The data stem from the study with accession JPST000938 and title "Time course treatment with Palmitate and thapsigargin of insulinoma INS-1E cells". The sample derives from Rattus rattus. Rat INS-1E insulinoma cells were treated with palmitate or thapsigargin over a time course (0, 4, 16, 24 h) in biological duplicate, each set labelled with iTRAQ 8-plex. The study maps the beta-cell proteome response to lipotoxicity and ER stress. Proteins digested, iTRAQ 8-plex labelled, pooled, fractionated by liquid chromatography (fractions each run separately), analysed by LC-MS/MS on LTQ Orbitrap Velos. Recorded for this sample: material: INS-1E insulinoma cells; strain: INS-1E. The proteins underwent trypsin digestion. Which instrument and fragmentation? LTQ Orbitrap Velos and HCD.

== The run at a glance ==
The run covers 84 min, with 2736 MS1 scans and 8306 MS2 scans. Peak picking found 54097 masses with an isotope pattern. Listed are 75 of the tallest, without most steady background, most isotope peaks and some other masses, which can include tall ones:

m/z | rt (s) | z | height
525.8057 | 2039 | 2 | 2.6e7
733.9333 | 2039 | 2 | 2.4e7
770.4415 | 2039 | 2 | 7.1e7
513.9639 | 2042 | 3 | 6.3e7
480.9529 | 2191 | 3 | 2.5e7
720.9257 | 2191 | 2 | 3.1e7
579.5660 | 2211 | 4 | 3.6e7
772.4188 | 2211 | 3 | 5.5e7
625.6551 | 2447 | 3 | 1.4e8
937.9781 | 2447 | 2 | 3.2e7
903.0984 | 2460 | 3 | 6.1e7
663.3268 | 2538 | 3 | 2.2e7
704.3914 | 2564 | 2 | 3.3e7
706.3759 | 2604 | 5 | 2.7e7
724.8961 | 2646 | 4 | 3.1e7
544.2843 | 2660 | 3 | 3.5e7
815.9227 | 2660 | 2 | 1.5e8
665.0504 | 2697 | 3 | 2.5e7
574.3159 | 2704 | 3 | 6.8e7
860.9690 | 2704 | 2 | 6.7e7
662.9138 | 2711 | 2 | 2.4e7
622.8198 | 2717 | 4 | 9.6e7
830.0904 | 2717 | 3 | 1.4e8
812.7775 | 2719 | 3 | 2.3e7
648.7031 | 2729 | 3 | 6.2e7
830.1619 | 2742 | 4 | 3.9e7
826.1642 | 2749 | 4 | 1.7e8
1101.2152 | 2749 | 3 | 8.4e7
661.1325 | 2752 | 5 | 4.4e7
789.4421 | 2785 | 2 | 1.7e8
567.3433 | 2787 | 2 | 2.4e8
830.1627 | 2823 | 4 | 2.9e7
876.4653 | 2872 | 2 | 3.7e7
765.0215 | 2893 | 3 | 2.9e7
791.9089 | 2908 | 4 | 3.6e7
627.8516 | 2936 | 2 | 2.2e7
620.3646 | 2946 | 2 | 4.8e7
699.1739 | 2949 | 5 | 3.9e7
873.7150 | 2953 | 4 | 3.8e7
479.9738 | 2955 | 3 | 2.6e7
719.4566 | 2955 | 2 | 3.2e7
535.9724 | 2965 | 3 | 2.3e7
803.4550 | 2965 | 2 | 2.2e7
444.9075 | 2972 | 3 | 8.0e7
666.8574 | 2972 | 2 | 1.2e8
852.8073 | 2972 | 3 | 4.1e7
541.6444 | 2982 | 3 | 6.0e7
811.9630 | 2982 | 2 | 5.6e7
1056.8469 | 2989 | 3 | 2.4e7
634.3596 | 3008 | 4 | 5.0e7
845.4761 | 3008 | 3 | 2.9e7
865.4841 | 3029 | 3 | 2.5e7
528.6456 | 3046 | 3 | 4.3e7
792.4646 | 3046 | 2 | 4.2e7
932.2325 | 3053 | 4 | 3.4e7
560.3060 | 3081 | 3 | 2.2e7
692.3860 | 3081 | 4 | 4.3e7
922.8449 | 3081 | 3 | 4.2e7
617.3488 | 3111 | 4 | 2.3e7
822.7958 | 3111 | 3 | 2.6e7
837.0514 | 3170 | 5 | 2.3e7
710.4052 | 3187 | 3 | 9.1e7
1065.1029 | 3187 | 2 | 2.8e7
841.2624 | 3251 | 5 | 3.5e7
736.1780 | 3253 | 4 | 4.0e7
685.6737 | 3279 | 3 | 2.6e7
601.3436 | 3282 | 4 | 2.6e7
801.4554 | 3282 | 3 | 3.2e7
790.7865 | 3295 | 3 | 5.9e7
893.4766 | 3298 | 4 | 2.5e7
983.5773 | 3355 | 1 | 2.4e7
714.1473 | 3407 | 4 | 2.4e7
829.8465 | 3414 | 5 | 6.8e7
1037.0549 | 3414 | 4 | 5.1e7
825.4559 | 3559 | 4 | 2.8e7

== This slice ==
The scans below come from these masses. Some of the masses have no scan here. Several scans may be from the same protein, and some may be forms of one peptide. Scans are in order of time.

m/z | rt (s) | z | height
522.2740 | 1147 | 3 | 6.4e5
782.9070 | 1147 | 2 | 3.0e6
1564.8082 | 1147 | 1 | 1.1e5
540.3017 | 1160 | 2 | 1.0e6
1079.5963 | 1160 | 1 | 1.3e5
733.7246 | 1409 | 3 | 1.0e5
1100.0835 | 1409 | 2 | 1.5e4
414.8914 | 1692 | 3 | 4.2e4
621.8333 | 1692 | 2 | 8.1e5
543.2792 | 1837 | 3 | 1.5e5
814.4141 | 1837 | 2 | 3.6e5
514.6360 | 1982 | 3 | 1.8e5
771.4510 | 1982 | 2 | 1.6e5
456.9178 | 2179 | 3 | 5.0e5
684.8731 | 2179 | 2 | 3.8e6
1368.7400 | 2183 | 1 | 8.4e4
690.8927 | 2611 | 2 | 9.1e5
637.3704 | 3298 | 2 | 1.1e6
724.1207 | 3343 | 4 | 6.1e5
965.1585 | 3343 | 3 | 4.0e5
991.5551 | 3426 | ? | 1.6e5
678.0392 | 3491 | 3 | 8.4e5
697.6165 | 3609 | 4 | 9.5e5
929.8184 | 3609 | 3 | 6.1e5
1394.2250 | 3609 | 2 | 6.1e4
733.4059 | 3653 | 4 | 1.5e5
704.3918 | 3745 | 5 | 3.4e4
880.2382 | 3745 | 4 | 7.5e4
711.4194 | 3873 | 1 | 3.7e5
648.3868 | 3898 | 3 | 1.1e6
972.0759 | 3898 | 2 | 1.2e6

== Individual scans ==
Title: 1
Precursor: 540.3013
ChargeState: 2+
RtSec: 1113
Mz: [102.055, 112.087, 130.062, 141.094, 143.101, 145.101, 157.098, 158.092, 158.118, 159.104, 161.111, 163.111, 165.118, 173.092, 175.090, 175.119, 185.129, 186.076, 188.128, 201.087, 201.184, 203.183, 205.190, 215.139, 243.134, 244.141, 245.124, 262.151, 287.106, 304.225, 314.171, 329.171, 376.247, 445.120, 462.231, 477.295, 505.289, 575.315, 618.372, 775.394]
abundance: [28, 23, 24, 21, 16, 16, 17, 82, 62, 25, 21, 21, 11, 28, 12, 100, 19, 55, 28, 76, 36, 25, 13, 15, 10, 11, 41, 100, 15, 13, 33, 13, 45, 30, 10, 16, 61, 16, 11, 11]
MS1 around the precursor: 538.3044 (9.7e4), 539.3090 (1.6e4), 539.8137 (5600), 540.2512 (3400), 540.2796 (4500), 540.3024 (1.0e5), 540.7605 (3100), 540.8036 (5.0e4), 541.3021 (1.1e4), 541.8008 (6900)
Fragment ions:
  175.12 y1
  262.15 y2
  462.23 y4
  575.32 y5
  376.25 b1
  505.29 b2
  618.37 b3
  158.09 y1-NH3
  244.14 y2-H2O
  245.12 y2-NH3
  477.30 a2
  173.09 internal-AE-CO
  185.13 internal-LA
  201.09 internal-AE
  215.14 internal-EL-CO
  243.13 internal-EL
  314.17 internal-ELA
  102.06 imm(E)
  112.09 imm(R-NH3)
Possible identities:
1. [iTRAQ8plex]-AELAESR (85%)
From: Tropomyosin alpha-3 chain (Tpm3, Q63610, Rattus norvegicus)

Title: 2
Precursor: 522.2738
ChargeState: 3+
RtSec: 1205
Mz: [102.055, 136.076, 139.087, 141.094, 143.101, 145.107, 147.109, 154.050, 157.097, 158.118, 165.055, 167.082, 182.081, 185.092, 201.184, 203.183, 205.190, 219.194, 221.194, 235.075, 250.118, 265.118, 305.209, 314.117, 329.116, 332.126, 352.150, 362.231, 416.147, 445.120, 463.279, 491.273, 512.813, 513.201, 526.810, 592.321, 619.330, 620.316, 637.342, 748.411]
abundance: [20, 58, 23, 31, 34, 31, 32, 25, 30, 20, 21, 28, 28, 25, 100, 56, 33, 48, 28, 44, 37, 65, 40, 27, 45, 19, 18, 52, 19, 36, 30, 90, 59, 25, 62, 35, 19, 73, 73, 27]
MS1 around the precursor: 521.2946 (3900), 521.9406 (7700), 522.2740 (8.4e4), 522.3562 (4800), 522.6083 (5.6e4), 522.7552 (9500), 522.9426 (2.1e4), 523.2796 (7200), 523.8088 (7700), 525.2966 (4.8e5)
Fragment ions:
  182.08 y1
  329.12 y2
  416.15 y3
  513.20 y4
  362.23 b1
  491.27 b2
  620.32 b3
  526.81 b4^2+
  265.12 y2-CH4SO
  352.15 y3-CH4SO
  463.28 a2
  592.32 a3
  314.12 internal-PSM[Oxidation]-H2O
  332.13 internal-PSM[Oxidation]
  102.06 imm(E)
  136.08 imm(Y)
  305.21 whole tag
Possible identities:
1. [iTRAQ8plex]-GEEK[iTRAQ8plex]PSM[Oxidation]Y (99%)
From: Proteasome activator complex subunit 2 (Psme2, Q63798, Rattus norvegicus)

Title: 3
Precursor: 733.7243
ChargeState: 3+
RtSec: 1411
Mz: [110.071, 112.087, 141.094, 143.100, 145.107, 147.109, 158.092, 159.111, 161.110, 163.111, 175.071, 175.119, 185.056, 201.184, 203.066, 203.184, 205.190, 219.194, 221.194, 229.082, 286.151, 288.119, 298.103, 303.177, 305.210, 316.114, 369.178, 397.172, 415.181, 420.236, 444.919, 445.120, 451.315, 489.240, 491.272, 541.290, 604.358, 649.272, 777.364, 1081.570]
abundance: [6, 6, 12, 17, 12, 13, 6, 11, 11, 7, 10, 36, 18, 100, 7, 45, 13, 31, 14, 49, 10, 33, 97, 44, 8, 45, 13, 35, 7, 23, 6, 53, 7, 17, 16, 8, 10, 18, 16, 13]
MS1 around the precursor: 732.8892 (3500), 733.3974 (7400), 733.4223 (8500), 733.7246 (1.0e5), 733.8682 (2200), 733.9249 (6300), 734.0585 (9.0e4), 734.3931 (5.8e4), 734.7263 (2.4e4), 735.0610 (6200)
Fragment ions:
  175.12 y1
  303.18 y2
  489.24 y4
  649.27 y5
  1081.57 y6
  541.29 y6^2+
  229.08 b2
  316.11 b3
  415.18 b4
  158.09 y1-NH3
  286.15 y2-NH3
  298.10 b3-H2O
  397.17 b4-H2O
  288.12 a3
  175.07 internal-DS-CO
  185.06 internal-DS-H2O
  203.07 internal-DS
  112.09 imm(R-NH3)
  305.21 whole tag
Possible identities:
1. [Acetyl]-ADSVVGK[iTRAQ8plex]DK[iTRAQ8plex]C[Carbamidomethyl]GEQR (99%)
From: Chromatin accessibility complex subunit 1 (Chrac1, A0ABK0LIV5, Rattus norvegicus)

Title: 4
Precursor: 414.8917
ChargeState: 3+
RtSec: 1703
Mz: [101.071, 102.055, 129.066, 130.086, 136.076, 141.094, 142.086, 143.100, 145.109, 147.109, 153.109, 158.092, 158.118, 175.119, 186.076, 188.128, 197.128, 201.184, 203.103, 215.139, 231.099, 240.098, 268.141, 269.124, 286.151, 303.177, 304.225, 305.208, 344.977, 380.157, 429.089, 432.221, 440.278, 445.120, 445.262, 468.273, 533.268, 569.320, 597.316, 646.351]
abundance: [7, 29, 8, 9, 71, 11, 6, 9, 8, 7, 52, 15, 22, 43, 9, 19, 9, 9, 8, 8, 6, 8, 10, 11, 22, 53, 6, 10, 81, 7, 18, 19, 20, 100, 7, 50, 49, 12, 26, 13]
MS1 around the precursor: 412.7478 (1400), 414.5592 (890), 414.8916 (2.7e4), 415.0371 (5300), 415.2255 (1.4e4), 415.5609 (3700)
Fragment ions:
  175.12 y1
  303.18 y2
  432.22 y3
  533.27 y4
  646.35 y5
  468.27 b1
  597.32 b2
  158.09 y1-NH3
  286.15 y2-NH3
  440.28 a1
  569.32 a2
  197.13 internal-IT-H2O
  203.10 internal-TE-CO
  215.14 internal-IT
  231.10 internal-TE
  101.07 imm(Q)
  102.06 imm(E)
  136.08 imm(Y)
  305.21 whole tag
Possible identities:
1. [iTRAQ8plex]-YEITEQR (99%)
From: Large ribosomal subunit protein eL6 (Rpl6, P21533, Rattus norvegicus)

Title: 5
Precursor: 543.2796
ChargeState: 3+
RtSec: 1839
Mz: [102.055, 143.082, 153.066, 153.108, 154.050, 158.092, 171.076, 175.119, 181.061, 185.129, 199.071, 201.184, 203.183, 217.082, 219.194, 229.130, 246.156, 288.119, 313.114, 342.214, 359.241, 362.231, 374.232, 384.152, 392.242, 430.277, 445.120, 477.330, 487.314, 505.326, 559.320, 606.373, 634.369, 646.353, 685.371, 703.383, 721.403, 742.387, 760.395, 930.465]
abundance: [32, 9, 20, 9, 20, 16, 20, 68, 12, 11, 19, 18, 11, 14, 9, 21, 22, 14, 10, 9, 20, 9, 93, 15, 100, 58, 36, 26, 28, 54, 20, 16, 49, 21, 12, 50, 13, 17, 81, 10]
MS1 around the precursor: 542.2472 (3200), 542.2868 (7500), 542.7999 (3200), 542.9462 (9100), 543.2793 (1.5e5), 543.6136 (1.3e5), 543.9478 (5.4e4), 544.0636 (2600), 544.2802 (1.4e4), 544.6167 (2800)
Fragment ions:
  175.12 y1
  246.16 y2
  359.24 y3
  430.28 y4
  559.32 y5
  646.35 y6
  760.40 y8
  392.24 b1
  505.33 b2
  634.37 b3
  721.40 b4
  158.09 y1-NH3
  229.13 y2-NH3
  342.21 y3-NH3
  742.39 y8-H2O
  930.47 y10-CH4SO
  487.31 b2-H2O
  477.33 a2
  606.37 a3
  185.13 internal-AL
  199.07 internal-ES-H2O
  217.08 internal-ES
  288.12 internal-SEA
  102.06 imm(E)
Possible identities:
1. [iTRAQ8plex]-SLESM[Oxidation]GGSEALAR (99%)
From: Formin-like 3 (Fmnl3, A0A8I6A3S6, Rattus norvegicus)

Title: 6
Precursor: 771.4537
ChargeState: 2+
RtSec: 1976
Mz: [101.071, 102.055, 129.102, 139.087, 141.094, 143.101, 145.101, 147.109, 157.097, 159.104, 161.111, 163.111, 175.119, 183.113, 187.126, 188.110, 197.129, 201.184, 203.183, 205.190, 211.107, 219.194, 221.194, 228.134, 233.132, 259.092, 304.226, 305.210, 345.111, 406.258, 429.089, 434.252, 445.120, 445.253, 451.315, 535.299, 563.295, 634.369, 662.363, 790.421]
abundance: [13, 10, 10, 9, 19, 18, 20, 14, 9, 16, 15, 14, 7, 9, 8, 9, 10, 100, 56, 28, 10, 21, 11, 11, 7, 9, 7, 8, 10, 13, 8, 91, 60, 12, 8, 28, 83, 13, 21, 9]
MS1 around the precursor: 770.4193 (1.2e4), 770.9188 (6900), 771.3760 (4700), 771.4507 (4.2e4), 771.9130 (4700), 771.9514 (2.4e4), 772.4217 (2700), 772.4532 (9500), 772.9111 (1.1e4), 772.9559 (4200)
Fragment ions:
  451.32 y1
  434.25 b1
  563.30 b2
  662.36 b3
  790.42 b4
  406.26 a1
  535.30 a2
  634.37 a3
  101.07 imm(Q)
  102.06 imm(E)
  305.21 whole tag
Possible identities:
1. [iTRAQ8plex]-EEVQLTSK[iTRAQ8plex] (99%)
From: Stalled ribosome sensor GCN1 (Gcn1, F1LRI5, Rattus norvegicus)

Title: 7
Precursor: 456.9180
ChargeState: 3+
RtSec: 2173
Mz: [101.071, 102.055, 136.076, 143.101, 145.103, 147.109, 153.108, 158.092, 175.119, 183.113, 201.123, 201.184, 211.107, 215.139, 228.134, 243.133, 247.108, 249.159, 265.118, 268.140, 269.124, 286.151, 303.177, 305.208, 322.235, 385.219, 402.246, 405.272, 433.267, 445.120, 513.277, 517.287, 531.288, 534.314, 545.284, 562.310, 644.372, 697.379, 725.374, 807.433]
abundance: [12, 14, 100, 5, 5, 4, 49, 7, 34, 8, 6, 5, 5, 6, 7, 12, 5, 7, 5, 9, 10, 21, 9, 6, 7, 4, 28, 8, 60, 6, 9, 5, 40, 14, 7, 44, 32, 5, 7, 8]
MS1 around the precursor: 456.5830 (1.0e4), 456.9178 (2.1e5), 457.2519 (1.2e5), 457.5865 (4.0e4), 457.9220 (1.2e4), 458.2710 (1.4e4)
Fragment ions:
  175.12 y1
  303.18 y2
  402.25 y3
  531.29 y4
  644.37 y5
  807.43 y6
  433.27 b1
  562.31 b2
  725.37 b3
  158.09 y1-NH3
  286.15 y2-NH3
  385.22 y3-NH3
  513.28 y4-H2O
  545.28 b2-NH3
  405.27 a1
  534.31 a2
  697.38 a3
  215.14 internal-LE-CO
  228.13 internal-VQ
  243.13 internal-LE
  101.07 imm(Q)
  102.06 imm(E)
  136.08 imm(Y)
  305.21 whole tag
Possible identities:
1. [iTRAQ8plex]-QEYLEVQR (99%)
From: Hepatocyte growth factor-regulated tyrosine kinase substrate (Hgs, Q9JJ50, Rattus norvegicus)

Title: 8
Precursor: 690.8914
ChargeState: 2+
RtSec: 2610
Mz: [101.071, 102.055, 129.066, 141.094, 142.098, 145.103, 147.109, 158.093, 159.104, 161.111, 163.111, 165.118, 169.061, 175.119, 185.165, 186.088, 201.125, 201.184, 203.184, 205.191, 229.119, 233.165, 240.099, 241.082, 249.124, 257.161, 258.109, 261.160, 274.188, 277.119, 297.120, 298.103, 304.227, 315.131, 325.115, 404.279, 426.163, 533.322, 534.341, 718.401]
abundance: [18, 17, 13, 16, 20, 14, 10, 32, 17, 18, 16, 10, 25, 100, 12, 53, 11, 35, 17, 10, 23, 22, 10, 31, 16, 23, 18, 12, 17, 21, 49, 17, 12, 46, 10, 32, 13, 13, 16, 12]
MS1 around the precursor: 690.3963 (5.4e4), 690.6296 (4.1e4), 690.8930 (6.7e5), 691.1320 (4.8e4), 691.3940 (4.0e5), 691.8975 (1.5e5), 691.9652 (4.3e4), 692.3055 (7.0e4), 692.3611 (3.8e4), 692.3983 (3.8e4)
Fragment ions:
  175.12 y1
  274.19 y2
  534.34 y4
  404.28 b1
  533.32 b2
  718.40 b4
  158.09 y1-NH3
  257.16 y2-NH3
  297.12 internal-EGQ-H2O
  315.13 internal-EGQ
  101.07 imm(Q)
  102.06 imm(E)
Possible identities:
1. [iTRAQ8plex]-VEGQEFIVR (99%)
From: Unconventional myosin-X (Myo10, D3ZJP6, Rattus norvegicus)

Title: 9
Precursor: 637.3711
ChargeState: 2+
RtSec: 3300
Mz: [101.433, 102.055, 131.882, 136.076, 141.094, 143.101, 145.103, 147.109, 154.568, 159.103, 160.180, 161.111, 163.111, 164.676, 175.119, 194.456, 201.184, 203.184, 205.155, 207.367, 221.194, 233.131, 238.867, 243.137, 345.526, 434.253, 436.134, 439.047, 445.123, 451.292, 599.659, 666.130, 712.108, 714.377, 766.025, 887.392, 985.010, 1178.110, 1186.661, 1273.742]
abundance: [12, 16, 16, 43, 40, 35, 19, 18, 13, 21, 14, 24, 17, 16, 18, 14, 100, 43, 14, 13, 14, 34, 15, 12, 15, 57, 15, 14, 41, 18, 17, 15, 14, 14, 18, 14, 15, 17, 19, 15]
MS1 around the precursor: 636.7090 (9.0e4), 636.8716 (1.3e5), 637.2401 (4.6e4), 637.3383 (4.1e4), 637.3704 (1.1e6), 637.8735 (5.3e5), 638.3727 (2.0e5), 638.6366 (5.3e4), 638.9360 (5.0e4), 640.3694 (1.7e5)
Fragment ions: -
Possible identities: no reliable match

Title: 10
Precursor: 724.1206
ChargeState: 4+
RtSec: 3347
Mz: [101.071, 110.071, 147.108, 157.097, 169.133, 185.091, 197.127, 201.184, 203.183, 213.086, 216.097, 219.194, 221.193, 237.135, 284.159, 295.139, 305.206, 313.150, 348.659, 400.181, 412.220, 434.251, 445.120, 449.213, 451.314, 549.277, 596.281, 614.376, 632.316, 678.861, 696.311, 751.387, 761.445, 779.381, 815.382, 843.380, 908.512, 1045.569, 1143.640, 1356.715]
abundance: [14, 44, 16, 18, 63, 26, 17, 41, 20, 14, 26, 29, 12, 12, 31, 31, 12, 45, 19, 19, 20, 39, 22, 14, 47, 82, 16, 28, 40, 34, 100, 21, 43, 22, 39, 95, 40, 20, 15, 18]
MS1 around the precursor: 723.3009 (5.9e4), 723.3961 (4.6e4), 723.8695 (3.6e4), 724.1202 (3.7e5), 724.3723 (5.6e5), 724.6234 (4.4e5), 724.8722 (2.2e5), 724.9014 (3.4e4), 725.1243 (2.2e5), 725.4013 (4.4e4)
Fragment ions:
  451.31 y1
  614.38 y2
  761.45 y3
  908.51 y4
  1045.57 y5
  1356.72 y8
  678.86 y8^2+
  434.25 b1
  549.28 b2
  696.31 b3
  843.38 b4
  632.32 b3-CH4SO
  779.38 b4-CH4SO
  815.38 a4
  157.10 internal-SP-CO
  169.13 internal-PV-CO
  185.09 internal-SP
  197.13 internal-PV
  213.09 internal-PD
  216.10 internal-SQ
  237.14 internal-VH
  284.16 internal-PVS
  295.14 internal-FF
  313.15 internal-PSQ
  400.18 internal-SPSQ
  412.22 internal-PSQV
  449.21 internal-PDVH
  596.28 internal-PDVHF
  101.07 imm(Q)
  110.07 imm(H)
  305.21 whole tag
Possible identities:
1. [iTRAQ8plex]-EDM[Oxidation]FPVSPSQVPDVHFFYK[iTRAQ8plex] (99%)
From: Similar to RIKEN cDNA 9330182L06 (Predicted), isoform CRA_a (Elapor2, A6K224, Rattus norvegicus)

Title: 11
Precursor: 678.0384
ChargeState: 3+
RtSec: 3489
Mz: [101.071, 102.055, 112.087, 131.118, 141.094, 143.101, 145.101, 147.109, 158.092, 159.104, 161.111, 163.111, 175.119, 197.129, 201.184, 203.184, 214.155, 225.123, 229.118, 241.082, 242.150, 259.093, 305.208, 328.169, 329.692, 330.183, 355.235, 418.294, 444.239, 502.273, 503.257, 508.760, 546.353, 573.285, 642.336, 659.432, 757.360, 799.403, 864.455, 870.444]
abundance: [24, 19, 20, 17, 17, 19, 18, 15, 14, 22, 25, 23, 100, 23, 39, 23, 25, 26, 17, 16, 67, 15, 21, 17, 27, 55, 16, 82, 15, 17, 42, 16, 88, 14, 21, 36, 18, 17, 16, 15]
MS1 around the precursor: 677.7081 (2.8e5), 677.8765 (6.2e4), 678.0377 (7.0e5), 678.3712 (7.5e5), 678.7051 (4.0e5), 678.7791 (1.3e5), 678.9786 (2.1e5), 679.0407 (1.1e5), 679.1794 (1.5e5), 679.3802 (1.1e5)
Fragment ions:
  175.12 y1
  503.26 y4
  330.18 y5^2+
  444.24 y7^2+
  508.76 y8^2+
  573.29 y9^2+
  418.29 b1
  546.35 b2
  659.43 b3
  158.09 y1-NH3
  642.34 y5-NH3
  757.36 y6-NH3
  870.44 y7-NH3
  799.40 y13-NH3^2+
  214.16 internal-QL-CO
  229.12 internal-VE
  241.08 internal-EE-H2O
  242.15 internal-QL
  259.09 internal-EE
  101.07 imm(Q)
  102.06 imm(E)
  112.09 imm(R-NH3)
  305.21 whole tag
Possible identities:
1. [iTRAQ8plex]-IQLVEEELDRAQER (99%)
From: Tropomyosin alpha-3 chain (Tpm3, Q63610, Rattus norvegicus) (or a close relative)

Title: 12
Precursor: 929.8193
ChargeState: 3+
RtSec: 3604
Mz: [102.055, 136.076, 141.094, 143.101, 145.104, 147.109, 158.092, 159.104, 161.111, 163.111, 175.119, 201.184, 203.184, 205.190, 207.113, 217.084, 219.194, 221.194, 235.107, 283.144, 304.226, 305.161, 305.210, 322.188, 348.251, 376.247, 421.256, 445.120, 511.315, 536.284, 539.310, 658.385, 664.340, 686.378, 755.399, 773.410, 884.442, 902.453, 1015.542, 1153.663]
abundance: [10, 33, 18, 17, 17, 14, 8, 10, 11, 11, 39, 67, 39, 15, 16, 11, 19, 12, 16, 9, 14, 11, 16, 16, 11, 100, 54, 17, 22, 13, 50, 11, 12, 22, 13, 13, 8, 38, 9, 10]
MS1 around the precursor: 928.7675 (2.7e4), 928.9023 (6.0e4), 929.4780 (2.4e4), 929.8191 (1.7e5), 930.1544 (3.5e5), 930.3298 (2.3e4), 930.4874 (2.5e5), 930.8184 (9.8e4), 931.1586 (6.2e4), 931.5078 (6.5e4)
Fragment ions:
  175.12 y1
  322.19 y2
  421.26 y3
  536.28 y4
  664.34 y5
  1153.66 y7
  376.25 b1
  539.31 b2
  686.38 b3
  773.41 b4
  902.45 b5
  1015.54 b6
  158.09 y1-NH3
  305.16 y2-NH3
  755.40 b4-H2O
  884.44 b5-H2O
  348.25 a1
  511.32 a2
  658.39 a3
  207.11 internal-FS-CO
  217.08 internal-SE
  235.11 internal-FS
  102.06 imm(E)
  136.08 imm(Y)
  305.21 whole tag
Possible identities:
1. [iTRAQ8plex]-AYFSELTM[Oxidation]ELEGK[iTRAQ8plex]QDVFR (99%)
From: Microtubule-actin cross-linking factor 1 (Macf1, D3ZHV2, Rattus norvegicus)

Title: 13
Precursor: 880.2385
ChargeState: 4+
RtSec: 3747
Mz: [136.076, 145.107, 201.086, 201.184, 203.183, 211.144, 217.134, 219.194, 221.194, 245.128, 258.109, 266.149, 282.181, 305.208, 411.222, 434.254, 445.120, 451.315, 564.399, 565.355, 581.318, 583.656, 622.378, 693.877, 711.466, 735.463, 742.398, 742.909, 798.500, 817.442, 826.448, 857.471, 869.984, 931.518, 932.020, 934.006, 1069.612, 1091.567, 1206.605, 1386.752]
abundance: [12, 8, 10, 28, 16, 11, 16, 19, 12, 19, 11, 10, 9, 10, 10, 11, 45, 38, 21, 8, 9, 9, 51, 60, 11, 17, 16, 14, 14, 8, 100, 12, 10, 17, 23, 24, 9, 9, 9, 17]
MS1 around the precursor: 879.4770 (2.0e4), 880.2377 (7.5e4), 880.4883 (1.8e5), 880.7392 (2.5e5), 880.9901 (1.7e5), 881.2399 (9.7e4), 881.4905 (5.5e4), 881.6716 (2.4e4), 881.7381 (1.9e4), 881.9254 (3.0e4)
Fragment ions:
  451.32 y1
  565.36 y2
  622.38 y3
  735.46 y4
  434.25 b1
  581.32 b2
  857.47 b4
  1091.57 b6
  1206.61 b7
  934.01 b10^2+
  217.13 internal-FP-CO
  245.13 internal-FP
  136.08 imm(Y)
  305.21 whole tag
Possible identities:
1. [iTRAQ8plex]-EFIYYADVK[iTRAQ8plex]EPESFPFVILGNK[iTRAQ8plex] (90%)
From: Ras-related protein Rab-9A (Rab9a, Q99P75, Rattus norvegicus)

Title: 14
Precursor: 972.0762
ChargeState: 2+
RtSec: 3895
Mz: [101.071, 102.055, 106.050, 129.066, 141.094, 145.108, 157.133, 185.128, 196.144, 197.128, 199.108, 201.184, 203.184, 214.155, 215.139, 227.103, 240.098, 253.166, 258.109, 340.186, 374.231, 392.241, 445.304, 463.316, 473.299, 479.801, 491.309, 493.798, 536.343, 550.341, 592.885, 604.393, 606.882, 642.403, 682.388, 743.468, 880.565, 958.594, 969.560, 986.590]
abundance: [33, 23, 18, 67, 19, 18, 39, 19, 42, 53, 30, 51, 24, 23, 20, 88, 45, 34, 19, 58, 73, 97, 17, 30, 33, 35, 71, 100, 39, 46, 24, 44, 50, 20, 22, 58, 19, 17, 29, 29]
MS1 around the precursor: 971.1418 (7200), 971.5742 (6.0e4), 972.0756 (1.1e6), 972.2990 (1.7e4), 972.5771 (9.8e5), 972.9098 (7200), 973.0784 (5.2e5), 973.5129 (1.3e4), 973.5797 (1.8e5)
Fragment ions:
  106.05 y1
  392.24 b1
  491.31 b2
  604.39 b3
  986.59 b6
  550.34 b7^2+
  606.88 b8^2+
  642.40 b9^2+
  473.30 b2-H2O
  743.47 b4-NH3
  969.56 b6-NH3
  463.32 a2
  958.59 a6
  340.19 internal-PEL
  101.07 imm(Q)
  102.06 imm(E)
Possible identities:
1. [iTRAQ8plex]-SVLRPELLAAIEQLS (99%)
From: UBX domain protein 6 (Ubxn6, A0A0G2K012, Rattus norvegicus)

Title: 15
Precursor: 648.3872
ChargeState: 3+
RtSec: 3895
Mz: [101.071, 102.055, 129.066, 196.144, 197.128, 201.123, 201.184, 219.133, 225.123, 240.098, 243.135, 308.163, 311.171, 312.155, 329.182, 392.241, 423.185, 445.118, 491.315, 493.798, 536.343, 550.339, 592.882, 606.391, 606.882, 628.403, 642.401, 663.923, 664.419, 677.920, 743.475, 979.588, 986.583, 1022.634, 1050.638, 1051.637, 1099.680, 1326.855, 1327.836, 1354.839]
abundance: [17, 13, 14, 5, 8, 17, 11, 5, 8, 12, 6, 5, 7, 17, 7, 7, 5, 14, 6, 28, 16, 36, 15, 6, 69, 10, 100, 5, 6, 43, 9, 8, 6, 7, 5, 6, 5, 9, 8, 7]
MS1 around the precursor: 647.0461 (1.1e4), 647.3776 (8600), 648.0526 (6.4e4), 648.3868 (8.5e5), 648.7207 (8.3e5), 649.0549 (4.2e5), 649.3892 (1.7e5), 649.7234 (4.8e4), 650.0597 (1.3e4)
The same neutral mass as scan 14, at another charge and at about the same time. Recurring here: that scan's b1, b2, b6, b7^2+, b8^2+ and b9^2+.
Fragment ions:
  219.13 y2
  392.24 b1
  491.32 b2
  986.58 b6
  493.80 b6^2+
  1099.68 b7
  550.34 b7^2+
  606.88 b8^2+
  642.40 b9^2+
  1354.84 b10
  677.92 b10^2+
  201.12 y2-H2O
  329.18 y3-H2O
  743.48 b4-NH3
  225.12 internal-EL-H2O
  243.14 internal-EL
  101.07 imm(Q)
  102.06 imm(E)
Possible identities:
1. [iTRAQ8plex]-SVLRPELLAAIEQLS (99%)
From: UBX domain protein 6 (Ubxn6, A0A0G2K012, Rattus norvegicus)

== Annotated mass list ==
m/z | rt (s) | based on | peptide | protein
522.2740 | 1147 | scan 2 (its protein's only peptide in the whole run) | [iTRAQ8plex]-GEEK[iTRAQ8plex]PSM[Oxidation]Y | Psme2 (rests on one peptide)
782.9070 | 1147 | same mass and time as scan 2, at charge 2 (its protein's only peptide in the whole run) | [iTRAQ8plex]-GEEK[iTRAQ8plex]PSM[Oxidation]Y | Psme2 (rests on one peptide)
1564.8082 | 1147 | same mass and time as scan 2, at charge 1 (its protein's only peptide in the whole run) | [iTRAQ8plex]-GEEK[iTRAQ8plex]PSM[Oxidation]Y | Psme2 (rests on one peptide)
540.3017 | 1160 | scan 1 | [iTRAQ8plex]-AELAESR | Tpm3
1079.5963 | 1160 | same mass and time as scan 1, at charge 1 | [iTRAQ8plex]-AELAESR | Tpm3
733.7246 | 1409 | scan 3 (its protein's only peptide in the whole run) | [Acetyl]-ADSVVGK[iTRAQ8plex]DK[iTRAQ8plex]C[Carbamidomethyl]GEQR | Chrac1 (rests on one peptide)
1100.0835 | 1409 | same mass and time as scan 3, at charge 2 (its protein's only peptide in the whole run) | [Acetyl]-ADSVVGK[iTRAQ8plex]DK[iTRAQ8plex]C[Carbamidomethyl]GEQR | Chrac1 (rests on one peptide)
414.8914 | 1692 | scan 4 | [iTRAQ8plex]-YEITEQR | Rpl6
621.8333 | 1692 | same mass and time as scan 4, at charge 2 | [iTRAQ8plex]-YEITEQR | Rpl6
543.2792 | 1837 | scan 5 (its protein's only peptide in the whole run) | [iTRAQ8plex]-SLESM[Oxidation]GGSEALAR | Fmnl3 (rests on one peptide)
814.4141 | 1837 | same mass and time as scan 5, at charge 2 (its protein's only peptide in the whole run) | [iTRAQ8plex]-SLESM[Oxidation]GGSEALAR | Fmnl3 (rests on one peptide)
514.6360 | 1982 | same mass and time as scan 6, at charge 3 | [iTRAQ8plex]-EEVQLTSK[iTRAQ8plex] | Gcn1
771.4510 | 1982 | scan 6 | [iTRAQ8plex]-EEVQLTSK[iTRAQ8plex] | Gcn1
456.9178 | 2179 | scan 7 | [iTRAQ8plex]-QEYLEVQR | Hgs
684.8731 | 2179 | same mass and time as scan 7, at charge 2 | [iTRAQ8plex]-QEYLEVQR | Hgs
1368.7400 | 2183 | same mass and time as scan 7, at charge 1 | [iTRAQ8plex]-QEYLEVQR | Hgs
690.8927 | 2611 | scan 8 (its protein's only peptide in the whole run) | [iTRAQ8plex]-VEGQEFIVR | Myo10 (rests on one peptide)
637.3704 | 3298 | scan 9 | unlabelled | -
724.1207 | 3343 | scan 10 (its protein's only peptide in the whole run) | [iTRAQ8plex]-EDM[Oxidation]FPVSPSQVPDVHFFYK[iTRAQ8plex] | Elapor2 (rests on one peptide)
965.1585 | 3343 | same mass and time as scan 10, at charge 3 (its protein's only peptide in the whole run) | [iTRAQ8plex]-EDM[Oxidation]FPVSPSQVPDVHFFYK[iTRAQ8plex] | Elapor2 (rests on one peptide)
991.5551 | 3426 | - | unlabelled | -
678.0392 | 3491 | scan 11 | [iTRAQ8plex]-IQLVEEELDRAQER | Tpm3 (or a close relative)
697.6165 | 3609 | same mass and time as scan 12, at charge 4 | [iTRAQ8plex]-AYFSELTM[Oxidation]ELEGK[iTRAQ8plex]QDVFR | Macf1
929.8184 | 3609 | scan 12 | [iTRAQ8plex]-AYFSELTM[Oxidation]ELEGK[iTRAQ8plex]QDVFR | Macf1
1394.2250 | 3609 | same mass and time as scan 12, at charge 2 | [iTRAQ8plex]-AYFSELTM[Oxidation]ELEGK[iTRAQ8plex]QDVFR | Macf1
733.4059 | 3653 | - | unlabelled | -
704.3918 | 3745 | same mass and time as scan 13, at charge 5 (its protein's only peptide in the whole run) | [iTRAQ8plex]-EFIYYADVK[iTRAQ8plex]EPESFPFVILGNK[iTRAQ8plex] | Rab9a (rests on one peptide)
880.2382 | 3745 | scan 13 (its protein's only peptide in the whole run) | [iTRAQ8plex]-EFIYYADVK[iTRAQ8plex]EPESFPFVILGNK[iTRAQ8plex] | Rab9a (rests on one peptide)
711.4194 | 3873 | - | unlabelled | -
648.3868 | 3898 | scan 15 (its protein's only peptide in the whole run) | [iTRAQ8plex]-SVLRPELLAAIEQLS | Ubxn6 (rests on one peptide)
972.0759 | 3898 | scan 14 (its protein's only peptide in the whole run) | [iTRAQ8plex]-SVLRPELLAAIEQLS | Ubxn6 (rests on one peptide)

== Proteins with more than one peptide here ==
- Scans 1 and 11: 2 peptides of Tropomyosin alpha-3 chain (Tpm3, Q63610, Rattus norvegicus). These scans cover residues 56-69 and 147-153 of its 248 residues. 1 of the peptides could also come from a close relative.